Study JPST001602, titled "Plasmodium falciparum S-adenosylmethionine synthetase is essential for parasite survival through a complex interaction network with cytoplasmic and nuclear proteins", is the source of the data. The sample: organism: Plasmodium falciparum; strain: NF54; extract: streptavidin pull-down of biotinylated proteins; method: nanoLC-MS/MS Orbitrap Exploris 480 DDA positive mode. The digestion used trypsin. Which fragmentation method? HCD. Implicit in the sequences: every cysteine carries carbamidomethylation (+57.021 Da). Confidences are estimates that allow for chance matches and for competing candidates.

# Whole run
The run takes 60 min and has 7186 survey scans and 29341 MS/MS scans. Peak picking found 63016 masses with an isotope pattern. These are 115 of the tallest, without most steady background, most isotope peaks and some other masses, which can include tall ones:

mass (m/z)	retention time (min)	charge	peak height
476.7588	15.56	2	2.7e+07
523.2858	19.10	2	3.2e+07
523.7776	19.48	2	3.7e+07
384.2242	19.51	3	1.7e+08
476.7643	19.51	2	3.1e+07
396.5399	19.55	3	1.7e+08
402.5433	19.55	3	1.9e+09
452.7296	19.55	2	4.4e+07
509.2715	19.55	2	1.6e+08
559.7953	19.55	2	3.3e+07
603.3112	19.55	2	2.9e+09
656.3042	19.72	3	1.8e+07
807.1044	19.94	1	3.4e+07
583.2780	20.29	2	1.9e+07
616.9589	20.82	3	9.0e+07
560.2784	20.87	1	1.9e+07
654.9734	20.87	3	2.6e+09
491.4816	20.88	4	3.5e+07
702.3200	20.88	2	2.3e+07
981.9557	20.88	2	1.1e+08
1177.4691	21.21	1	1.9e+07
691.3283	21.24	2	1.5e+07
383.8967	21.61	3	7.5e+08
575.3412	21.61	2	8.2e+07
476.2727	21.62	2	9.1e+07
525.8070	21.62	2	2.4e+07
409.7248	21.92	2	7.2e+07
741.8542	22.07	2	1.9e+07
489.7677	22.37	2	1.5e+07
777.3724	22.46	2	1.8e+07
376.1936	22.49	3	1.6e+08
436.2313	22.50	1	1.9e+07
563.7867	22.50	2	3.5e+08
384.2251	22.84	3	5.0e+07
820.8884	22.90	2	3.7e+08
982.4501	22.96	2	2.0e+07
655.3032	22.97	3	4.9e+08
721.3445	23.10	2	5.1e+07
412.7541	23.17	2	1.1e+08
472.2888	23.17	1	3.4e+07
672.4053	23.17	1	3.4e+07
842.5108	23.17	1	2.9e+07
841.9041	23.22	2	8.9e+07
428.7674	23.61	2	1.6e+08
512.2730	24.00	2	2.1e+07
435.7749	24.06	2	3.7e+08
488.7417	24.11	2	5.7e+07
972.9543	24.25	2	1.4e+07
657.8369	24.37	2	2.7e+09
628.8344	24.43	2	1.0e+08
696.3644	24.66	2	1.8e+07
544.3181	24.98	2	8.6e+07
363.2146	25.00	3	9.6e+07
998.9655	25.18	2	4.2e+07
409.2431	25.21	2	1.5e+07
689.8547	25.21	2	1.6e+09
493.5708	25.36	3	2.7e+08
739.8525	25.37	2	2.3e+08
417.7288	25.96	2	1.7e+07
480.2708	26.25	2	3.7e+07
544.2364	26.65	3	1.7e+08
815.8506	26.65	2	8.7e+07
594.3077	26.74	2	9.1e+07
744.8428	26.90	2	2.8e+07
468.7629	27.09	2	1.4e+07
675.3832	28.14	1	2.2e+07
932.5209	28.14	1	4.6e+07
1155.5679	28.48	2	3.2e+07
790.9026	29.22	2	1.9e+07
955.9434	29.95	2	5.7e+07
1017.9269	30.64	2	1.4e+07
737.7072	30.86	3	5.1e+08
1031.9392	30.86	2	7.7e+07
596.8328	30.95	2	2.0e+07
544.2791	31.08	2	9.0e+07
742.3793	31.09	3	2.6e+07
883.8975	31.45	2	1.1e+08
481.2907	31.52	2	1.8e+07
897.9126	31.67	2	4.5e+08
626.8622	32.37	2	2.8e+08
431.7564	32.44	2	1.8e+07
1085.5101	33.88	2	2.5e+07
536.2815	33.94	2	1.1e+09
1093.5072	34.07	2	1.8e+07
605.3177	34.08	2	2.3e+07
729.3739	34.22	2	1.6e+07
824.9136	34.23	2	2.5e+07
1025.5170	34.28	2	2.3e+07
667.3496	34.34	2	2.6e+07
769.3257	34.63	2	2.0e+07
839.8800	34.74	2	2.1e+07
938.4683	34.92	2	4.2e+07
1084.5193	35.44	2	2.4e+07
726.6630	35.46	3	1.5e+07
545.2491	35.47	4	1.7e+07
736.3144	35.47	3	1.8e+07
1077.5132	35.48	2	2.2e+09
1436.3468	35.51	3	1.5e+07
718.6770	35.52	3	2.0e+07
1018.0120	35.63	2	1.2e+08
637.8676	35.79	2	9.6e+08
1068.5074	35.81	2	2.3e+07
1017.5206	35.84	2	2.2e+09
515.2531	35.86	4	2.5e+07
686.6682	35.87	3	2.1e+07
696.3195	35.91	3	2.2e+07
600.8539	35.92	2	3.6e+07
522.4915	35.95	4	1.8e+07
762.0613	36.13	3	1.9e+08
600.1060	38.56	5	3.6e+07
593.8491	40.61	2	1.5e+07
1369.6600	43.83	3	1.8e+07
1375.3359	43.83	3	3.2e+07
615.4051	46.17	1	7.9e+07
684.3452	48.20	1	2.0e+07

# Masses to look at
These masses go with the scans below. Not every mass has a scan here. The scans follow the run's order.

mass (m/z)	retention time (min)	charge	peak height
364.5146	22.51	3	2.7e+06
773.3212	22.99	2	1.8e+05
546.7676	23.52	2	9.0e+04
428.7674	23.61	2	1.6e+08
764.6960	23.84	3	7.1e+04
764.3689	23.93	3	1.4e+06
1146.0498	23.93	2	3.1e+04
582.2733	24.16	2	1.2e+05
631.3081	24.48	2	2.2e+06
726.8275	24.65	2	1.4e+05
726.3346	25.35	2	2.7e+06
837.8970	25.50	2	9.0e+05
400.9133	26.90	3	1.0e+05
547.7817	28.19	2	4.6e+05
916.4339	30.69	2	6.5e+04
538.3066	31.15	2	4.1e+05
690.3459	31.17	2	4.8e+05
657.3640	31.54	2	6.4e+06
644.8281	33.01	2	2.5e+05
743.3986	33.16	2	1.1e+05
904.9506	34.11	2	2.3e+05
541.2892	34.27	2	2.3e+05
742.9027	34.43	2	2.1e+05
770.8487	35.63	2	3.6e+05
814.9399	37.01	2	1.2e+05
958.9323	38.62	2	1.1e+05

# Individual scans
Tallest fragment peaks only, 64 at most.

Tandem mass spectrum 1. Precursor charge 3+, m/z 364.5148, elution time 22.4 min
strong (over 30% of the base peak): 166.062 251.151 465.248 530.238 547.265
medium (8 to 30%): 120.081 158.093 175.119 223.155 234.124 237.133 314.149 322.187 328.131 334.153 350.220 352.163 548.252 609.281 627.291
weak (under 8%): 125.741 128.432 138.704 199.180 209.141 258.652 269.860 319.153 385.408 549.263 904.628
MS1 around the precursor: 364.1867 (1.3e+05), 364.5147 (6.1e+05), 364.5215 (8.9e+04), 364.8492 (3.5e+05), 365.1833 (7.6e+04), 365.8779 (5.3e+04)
Peaks accounted for: -
Peptide matches: unknown

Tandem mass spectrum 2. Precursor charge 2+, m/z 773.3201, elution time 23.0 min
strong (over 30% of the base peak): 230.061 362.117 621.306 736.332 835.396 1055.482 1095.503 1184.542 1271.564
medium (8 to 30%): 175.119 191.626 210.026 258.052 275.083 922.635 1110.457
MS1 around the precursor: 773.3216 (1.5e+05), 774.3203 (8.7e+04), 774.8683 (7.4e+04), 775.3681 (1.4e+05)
Peaks accounted for:
175.119: y1 +R
621.306: y5
736.332: y6 +D
835.396: y7 +V
1055.482: y9 +GY
1184.542: y10 +E
1271.564: y11 +S
275.083: b2 +CN
362.117: b3 +S
258.052: b2-NH3
Peptide matches:
- CNSEGYVDMESVR [near certain, 99%]

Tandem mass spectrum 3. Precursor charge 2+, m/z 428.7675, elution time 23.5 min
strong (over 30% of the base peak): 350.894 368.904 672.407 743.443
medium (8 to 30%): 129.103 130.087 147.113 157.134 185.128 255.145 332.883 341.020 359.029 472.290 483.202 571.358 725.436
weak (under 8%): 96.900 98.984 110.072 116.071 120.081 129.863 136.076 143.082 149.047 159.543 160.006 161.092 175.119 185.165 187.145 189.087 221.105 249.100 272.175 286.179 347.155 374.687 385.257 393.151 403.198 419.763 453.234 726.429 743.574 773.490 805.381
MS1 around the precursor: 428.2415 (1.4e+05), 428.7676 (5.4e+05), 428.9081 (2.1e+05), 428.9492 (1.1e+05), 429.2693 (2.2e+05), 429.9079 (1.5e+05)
Peaks accounted for: -
Peptide matches: no confident match

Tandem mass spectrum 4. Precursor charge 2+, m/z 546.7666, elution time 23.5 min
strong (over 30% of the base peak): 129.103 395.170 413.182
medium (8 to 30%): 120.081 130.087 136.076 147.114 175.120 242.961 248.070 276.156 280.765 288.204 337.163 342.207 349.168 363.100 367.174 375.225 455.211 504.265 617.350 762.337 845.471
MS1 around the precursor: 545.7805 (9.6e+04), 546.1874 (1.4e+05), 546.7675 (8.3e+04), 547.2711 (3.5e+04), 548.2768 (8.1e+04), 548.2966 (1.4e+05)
Peaks accounted for:
147.114: y1 +K
276.156: y2 +E
375.225: y3 +V
504.265: y4 +E
617.350: y5 +I
845.471: y7 +DL
248.070: b2 +SC
363.100: b3 +D
129.103: y1-H2O
130.087: y1-NH3
Peptide matches:
- SCDLIEVEK [near certain, 99%]

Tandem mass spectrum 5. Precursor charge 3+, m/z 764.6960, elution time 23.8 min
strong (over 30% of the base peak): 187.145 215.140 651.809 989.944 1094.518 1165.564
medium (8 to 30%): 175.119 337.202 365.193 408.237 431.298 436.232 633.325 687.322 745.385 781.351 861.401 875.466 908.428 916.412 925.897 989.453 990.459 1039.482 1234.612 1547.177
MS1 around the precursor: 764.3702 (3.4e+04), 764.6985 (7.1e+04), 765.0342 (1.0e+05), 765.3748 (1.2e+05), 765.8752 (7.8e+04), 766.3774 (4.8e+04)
Peaks accounted for:
175.119: y1 +R
633.325: y5
875.466: y7 +EL
990.459: y8 +D
861.401: y14^2+
989.944: y16^2+ +EQ
1039.482: y17^2+ +V
215.140: b2 +TL
651.809: b11^2+
365.193: y6-NH3^2+
916.412: y15-H2O^2+
187.145: a2
Peptide matches:
- TLVEQCVNN[Deamidated]DKDELTVEER [toss-up, 45%]
- TLVEQCVN[Deamidated]NDKDELTVEER [toss-up, 40%]
The peaks do not settle the modification site.

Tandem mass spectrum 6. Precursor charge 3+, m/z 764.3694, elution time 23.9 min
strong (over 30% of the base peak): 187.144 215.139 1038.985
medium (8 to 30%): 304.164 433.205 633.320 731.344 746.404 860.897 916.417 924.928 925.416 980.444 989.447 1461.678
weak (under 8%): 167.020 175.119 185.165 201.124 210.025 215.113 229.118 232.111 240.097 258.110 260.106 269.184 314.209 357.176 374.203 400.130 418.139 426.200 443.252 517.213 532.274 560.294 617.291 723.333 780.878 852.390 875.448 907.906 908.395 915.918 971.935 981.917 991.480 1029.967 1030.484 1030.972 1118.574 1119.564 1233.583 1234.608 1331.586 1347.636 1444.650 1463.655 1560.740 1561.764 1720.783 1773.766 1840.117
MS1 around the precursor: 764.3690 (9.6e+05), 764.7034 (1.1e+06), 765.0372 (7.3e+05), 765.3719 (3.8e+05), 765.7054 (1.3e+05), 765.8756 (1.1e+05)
Peaks accounted for:
175.119: y1 +R
304.164: y2 +E
433.205: y3 +E
532.274: y4 +V
633.320: y5 +T
746.404: y6 +L
875.448: y7 +E
1118.574: y9 +KD
1233.583: y10 +D
617.291: y10^2+
1347.636: y11 +N
1461.678: y12 +N
1560.740: y13 +V
780.878: y13^2+
1720.783: y14 +C
860.897: y14^2+
924.928: y15^2+ +Q
989.447: y16^2+ +E
1038.985: y17^2+ +V
215.139: b2 +TL
314.209: b3 +V
443.252: b4 +E
731.344: b6 +QC
1444.650: y12-NH3
852.390: y14-NH3^2+
915.918: y15-H2O^2+
916.417: y15-NH3^2+
980.444: y16-H2O^2+
1029.967: y17-H2O^2+
1030.484: y17-NH3^2+
187.144: a2
201.124: int. TV
229.118: int. VE
232.111: int. CV-CO
240.097: int. EQ-H2O
258.110: int. EQ
260.106: int. CV
357.176: int. VEQ
400.130: int. EQC-H2O
418.139: int. EQC
Peptide matches:
- TLVEQCVNNDKDELTVEER [near certain, 99%]

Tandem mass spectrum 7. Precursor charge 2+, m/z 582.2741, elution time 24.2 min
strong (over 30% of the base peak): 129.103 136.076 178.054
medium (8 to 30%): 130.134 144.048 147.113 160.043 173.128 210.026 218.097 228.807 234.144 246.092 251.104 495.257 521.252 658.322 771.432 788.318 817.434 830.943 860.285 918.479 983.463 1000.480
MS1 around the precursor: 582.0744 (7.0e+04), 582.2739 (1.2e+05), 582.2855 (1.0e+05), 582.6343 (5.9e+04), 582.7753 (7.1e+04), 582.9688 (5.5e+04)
Peaks accounted for:
147.113: y1 +K
234.144: y2 +S
495.257: y4 +FN
658.322: y5 +Y
1000.480: y8 +DNL
129.103: y1-H2O
251.104: a2
136.076: immonium Y
Peptide matches:
- YDNLYFNSK [near certain, 99%]

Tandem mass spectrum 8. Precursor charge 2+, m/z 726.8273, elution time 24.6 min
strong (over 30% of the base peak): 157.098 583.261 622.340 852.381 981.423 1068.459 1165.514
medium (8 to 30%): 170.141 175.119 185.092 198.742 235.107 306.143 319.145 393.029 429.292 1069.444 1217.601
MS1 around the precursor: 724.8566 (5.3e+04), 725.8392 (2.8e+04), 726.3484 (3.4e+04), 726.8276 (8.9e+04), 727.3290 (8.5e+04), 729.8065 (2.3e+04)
Peaks accounted for:
175.119: y1 +R
622.340: y5
852.381: y7 +N[Deamidated]D
981.423: y8 +E
1068.459: y9 +S
1165.514: y10 +P
583.261: y10^2+
157.098: b2 +GV
185.092: int. PS
235.107: int. FS
Peptide matches:
- GVMPSEN[Deamidated]DFSNVR [very likely, 90%]

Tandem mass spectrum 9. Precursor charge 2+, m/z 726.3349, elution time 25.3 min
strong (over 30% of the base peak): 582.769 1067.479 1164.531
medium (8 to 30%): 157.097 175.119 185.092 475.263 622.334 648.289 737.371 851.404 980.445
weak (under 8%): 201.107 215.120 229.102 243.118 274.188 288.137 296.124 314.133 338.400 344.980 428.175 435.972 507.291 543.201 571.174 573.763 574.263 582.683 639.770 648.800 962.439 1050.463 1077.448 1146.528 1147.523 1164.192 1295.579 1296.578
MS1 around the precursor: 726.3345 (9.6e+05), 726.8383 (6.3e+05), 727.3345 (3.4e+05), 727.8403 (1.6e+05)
Relative to scan 8, the neutral mass is about 0.98 Da lighter. The peaks in common include scan 8's b2, y1 and y5. Moved by the same mass, divided by the ion's charge: scan 8's y7 to 851.404, y8 to 980.445, y9 to 1067.479, y10 to 1164.531, y10^2+ to 582.769.
Peaks accounted for:
175.119: y1 +R
274.188: y2 +V
475.263: y4 +SN
622.334: y5 +F
851.404: y7 +ND
980.445: y8 +E
1067.479: y9 +S
1164.531: y10 +P
582.769: y10^2+
1295.579: y11 +M
648.289: y11^2+
157.097: b2 +GV
288.137: b3 +M
962.439: y8-H2O
1146.528: y10-H2O
573.763: y10-H2O^2+
639.770: y11-NH3^2+
185.092: int. PS
201.107: int. MP-CO
229.102: int. MP
296.124: int. PSE-H2O
314.133: int. PSE
574.263: y10-H2O^2+ M+1
1296.578: y11 M+1
Peptide matches:
- GVMPSENDFSNVR [near certain, 99%]

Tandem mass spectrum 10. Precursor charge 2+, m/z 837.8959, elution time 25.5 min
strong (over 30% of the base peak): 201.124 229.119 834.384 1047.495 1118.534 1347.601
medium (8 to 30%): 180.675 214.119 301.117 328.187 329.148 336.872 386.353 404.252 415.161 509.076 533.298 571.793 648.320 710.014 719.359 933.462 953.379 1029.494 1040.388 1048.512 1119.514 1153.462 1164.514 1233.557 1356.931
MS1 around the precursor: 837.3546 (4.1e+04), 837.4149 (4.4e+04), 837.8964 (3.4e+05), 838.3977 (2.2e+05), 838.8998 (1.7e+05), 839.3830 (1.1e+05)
Peaks accounted for:
404.252: y4
533.298: y5 +E
648.320: y6 +D
719.359: y7 +A
834.384: y8 +D
1047.495: y10 +NV
1118.534: y11 +A
1233.557: y12 +D
1347.601: y13 +N
229.119: b2 +DL
328.187: b3 +V
1029.494: y10-H2O
201.124: a2
214.119: int. VN
301.117: int. NDA
329.148: int. VND
415.161: int. NDAN
Peptide matches:
- DLVNDANVDADESGLK [near certain, 99%]

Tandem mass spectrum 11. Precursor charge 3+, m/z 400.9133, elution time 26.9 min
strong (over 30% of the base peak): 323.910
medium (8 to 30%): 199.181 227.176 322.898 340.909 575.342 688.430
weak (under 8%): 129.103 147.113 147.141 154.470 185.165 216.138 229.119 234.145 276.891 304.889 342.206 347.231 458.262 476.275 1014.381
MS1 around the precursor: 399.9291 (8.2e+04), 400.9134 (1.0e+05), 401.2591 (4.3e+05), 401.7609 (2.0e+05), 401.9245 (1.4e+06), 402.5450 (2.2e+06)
Peaks accounted for: -
Peptide matches: no peptide assigned

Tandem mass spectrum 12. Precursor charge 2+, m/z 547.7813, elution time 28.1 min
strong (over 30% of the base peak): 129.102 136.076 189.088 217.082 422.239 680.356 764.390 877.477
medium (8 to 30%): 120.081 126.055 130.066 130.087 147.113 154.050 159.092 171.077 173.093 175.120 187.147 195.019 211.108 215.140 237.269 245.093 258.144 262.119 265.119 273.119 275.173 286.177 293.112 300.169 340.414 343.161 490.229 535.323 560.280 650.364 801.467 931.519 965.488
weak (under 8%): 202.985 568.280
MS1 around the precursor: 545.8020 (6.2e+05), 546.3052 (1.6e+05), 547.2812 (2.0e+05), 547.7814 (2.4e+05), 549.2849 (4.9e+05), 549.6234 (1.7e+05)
Peaks accounted for: -
Peptide matches: no peptide assigned

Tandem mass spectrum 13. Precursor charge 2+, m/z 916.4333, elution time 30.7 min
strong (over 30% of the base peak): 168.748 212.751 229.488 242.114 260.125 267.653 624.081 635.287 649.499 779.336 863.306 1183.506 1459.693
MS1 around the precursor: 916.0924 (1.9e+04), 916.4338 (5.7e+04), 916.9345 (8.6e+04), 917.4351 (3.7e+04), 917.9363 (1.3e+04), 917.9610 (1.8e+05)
Peaks accounted for:
635.287: y5
779.336: y7 +GS
1183.506: y10 +EQF
260.125: b3 +TGT
242.114: b3-H2O
Peptide matches:
- TGTLYIEQFGSNMNEK [very likely, 90%]

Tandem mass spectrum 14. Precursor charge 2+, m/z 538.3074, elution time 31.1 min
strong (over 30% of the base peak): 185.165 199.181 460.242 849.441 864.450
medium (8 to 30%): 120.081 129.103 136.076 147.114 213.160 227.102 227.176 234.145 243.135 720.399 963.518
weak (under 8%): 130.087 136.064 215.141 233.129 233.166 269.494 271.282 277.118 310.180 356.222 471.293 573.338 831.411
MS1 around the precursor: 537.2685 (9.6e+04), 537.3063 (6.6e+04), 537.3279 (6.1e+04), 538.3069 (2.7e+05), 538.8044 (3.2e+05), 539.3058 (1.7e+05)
Peaks accounted for:
147.114: y1 +K
234.145: y2 +S
460.242: y4 +PE
573.338: y5 +I
720.399: y6 +F
849.441: y7 +E
227.176: b2 +LI
356.222: b3 +E
129.103: y1-H2O
130.087: y1-NH3
199.181: a2
215.141: int. IE-CO
227.102: int. PE
243.135: int. IE
277.118: int. EF
120.081: immonium F
Peptide matches:
- LIEFIPESK [near certain, 99%]

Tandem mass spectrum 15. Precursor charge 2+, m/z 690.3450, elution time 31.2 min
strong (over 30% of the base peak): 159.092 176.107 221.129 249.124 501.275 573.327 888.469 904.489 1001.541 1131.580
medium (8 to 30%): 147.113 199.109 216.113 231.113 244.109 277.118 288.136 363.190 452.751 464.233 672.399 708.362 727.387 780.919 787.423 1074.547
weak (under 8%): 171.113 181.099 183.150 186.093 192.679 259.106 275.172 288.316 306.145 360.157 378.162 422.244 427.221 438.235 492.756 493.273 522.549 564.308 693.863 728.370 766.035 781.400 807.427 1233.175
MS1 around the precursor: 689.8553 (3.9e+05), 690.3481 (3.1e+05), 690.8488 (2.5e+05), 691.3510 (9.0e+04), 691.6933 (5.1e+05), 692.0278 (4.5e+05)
Peaks accounted for:
147.113: y1 +K
363.190: y3 +SE
573.327: y5 +PL
672.399: y6 +V
787.423: y7 +D
888.469: y8 +T
1074.547: y9 +W
1131.580: y10 +G
249.124: b2 +FT
306.145: b3 +G
231.113: b2-H2O
288.136: b3-H2O
221.129: a2
216.113: int. GW-CO
244.109: int. GW
427.221: int. PLSE
159.092: immonium W
Peptide matches:
- FTGWTDVPLSEK [near certain, 99%]

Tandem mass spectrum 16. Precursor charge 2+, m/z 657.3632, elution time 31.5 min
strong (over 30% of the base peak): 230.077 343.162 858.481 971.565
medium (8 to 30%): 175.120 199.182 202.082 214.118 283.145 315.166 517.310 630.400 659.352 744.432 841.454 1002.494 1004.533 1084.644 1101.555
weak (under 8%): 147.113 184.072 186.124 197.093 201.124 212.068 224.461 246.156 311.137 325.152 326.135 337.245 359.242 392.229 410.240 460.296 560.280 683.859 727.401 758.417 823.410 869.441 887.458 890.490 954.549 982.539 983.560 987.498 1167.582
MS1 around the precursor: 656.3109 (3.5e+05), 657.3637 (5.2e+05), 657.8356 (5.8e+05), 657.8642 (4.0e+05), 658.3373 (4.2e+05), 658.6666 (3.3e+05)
Peaks accounted for:
175.120: y1 +R
246.156: y2 +A
359.242: y3 +I
517.310: y5 +GT
630.400: y6 +L
744.432: y7 +N
858.481: y8 +N
971.565: y9 +I
1084.644: y10 +L
230.077: b2 +ND
343.162: b3 +L
727.401: y7-NH3
841.454: y8-NH3
954.549: y9-NH3
212.068: b2-H2O
325.152: b3-H2O
326.135: b3-NH3
202.082: a2
315.166: a3
Peptide matches:
- NDLINNLGTIAR [near certain, 99%]
Apparently also in the isolation window: VNVDEVGGEALGR, charge 2, m/z 657.84; its peaks: b2 214.118, y7 659.352, y8 758.417, y9 887.458, y11 1101.555

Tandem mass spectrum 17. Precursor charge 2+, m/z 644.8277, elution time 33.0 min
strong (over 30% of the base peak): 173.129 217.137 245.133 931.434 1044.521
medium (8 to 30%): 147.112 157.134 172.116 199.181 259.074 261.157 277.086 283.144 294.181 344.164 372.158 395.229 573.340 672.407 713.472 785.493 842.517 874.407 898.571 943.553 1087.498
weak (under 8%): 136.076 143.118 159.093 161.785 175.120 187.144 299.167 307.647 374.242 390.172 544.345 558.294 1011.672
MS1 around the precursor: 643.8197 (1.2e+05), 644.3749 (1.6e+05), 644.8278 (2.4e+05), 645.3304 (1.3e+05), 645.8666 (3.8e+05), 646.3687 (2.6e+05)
Peaks accounted for:
147.112: y1 +K
294.181: y2 +F
395.229: y3 +T
558.294: y4 +Y
874.407: y8
931.434: y9 +G
1044.521: y10 +I
245.133: b2 +MI
217.137: a2
136.076: immonium Y
Peptide matches:
- MIIGGGMAYTFK [near certain, 99%]

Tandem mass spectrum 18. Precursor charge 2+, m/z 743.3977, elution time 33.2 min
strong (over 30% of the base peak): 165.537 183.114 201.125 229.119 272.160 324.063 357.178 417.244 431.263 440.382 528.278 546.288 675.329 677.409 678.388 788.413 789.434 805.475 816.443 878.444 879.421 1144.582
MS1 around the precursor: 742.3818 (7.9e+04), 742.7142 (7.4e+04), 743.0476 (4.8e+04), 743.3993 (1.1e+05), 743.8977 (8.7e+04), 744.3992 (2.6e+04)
Peaks accounted for:
431.263: y4
546.288: y5 +N[Deamidated]
675.329: y6 +E
788.413: y7 +I
1144.582: y11
229.119: b2 +ID
201.125: a2
357.178: int. DLGA
Peptide matches:
- IDLGADIIEN[Deamidated]GLNK [very likely, 90%]

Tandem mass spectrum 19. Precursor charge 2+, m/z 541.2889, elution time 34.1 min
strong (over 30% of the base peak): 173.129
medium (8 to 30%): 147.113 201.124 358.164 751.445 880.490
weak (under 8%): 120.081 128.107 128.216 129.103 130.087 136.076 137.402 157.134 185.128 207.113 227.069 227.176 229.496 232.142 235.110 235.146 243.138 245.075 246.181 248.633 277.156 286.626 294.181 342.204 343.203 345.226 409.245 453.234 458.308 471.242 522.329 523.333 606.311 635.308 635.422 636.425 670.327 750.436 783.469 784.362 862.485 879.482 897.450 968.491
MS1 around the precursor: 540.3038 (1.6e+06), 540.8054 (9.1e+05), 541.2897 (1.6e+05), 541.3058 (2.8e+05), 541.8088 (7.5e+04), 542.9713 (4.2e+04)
Peaks accounted for:
147.113: y1 +K
294.181: y2 +F
670.327: y5 +DNF
784.362: y6 +N
897.450: y7 +L
968.491: y8 +A
185.128: b2 +LA
129.103: y1-H2O
130.087: y1-NH3
277.156: y2-NH3
157.134: a2
120.081: immonium F
Peptide matches:
- LALNDNFFK [very likely, 95%]

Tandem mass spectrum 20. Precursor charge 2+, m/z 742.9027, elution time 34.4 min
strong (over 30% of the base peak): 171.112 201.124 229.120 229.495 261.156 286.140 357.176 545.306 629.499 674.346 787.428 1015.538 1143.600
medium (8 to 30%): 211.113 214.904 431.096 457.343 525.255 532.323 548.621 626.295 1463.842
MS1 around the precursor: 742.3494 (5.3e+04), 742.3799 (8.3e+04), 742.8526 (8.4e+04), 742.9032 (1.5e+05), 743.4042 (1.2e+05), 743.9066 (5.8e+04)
Relative to scan 18, this peptide measures about 0.99 Da lighter. Recurring here: scan 18's b2. Moved by the same mass: that scan's y5 to 545.306, y6 to 674.346, y7 to 787.428, y11 to 1143.600.
Peaks accounted for:
261.156: y2 +NK
545.306: y5 +NGL
674.346: y6 +E
787.428: y7 +I
1015.538: y9 +DI
1143.600: y11 +GA
229.120: b2 +ID
201.124: a2
171.112: int. LG
286.140: int. DLG
357.176: int. IEN
Peptide matches:
- IDLGADIIENGLNK [near certain, 99%]

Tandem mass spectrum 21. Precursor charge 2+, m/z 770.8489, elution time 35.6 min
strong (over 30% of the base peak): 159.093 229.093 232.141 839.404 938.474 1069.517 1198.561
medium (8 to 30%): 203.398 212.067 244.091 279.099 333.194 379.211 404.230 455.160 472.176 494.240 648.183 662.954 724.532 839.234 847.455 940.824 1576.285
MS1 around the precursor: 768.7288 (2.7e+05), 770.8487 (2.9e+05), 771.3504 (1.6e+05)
Peaks accounted for:
232.141: y2 +GR
494.240: y4 +FD
839.404: y7 +TML
938.474: y8 +V
1069.517: y9 +M
1198.561: y10 +E
229.093: b2 +NN
472.176: b4 +NE
212.067: b2-NH3
455.160: b4-NH3
244.091: int. NE
Peptide matches:
- NNNEMVTMLFDGR [near certain, 99%]

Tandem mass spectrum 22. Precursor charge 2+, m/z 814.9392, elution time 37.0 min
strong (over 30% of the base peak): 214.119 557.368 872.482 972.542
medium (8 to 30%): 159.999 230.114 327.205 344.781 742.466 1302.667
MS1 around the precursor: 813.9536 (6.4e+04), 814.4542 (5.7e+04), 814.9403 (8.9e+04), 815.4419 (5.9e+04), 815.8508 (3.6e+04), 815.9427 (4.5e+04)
Peaks accounted for:
557.368: y5
872.482: y8 +SNN
1302.667: y12
214.119: b2 +VN
327.205: b3 +I
Peptide matches:
- VNIMDALSNNPSLIK [very likely, 90%]

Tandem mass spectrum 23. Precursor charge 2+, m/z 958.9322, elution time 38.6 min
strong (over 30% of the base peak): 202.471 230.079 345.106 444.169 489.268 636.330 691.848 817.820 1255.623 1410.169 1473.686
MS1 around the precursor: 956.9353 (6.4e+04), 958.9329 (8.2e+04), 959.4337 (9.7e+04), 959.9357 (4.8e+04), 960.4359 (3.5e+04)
Peaks accounted for:
489.268: y4
636.330: y5 +F
1255.623: y10
1473.686: y12 +SM
230.079: b2 +ND
345.106: b3 +D
444.169: b4 +V
Peptide matches:
- NDDVSMNNIFMFNVEK [very likely, 90%]

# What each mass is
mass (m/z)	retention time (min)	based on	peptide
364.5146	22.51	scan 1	unassigned
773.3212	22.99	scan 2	CNSEGYVDMESVR
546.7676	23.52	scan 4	SCDLIEVEK
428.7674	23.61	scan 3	unassigned
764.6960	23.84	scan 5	TLVEQCVNN[Deamidated]DKDELTVEER (site uncertain)
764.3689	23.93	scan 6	TLVEQCVNNDKDELTVEER
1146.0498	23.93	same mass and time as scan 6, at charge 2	TLVEQCVNNDKDELTVEER
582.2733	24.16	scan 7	YDNLYFNSK
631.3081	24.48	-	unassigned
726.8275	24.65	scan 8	GVMPSEN[Deamidated]DFSNVR
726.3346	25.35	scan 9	GVMPSENDFSNVR
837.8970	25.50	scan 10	DLVNDANVDADESGLK
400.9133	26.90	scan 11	unassigned
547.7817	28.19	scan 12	unassigned
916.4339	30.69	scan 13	TGTLYIEQFGSNMNEK
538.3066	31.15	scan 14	LIEFIPESK
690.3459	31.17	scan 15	FTGWTDVPLSEK
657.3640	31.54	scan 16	NDLINNLGTIAR
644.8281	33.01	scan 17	MIIGGGMAYTFK
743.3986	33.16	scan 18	IDLGADIIEN[Deamidated]GLNK
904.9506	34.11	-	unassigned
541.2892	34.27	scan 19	LALNDNFFK
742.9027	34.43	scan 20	IDLGADIIENGLNK
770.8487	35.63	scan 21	NNNEMVTMLFDGR
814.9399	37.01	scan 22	VNIMDALSNNPSLIK
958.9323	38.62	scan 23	NDDVSMNNIFMFNVEK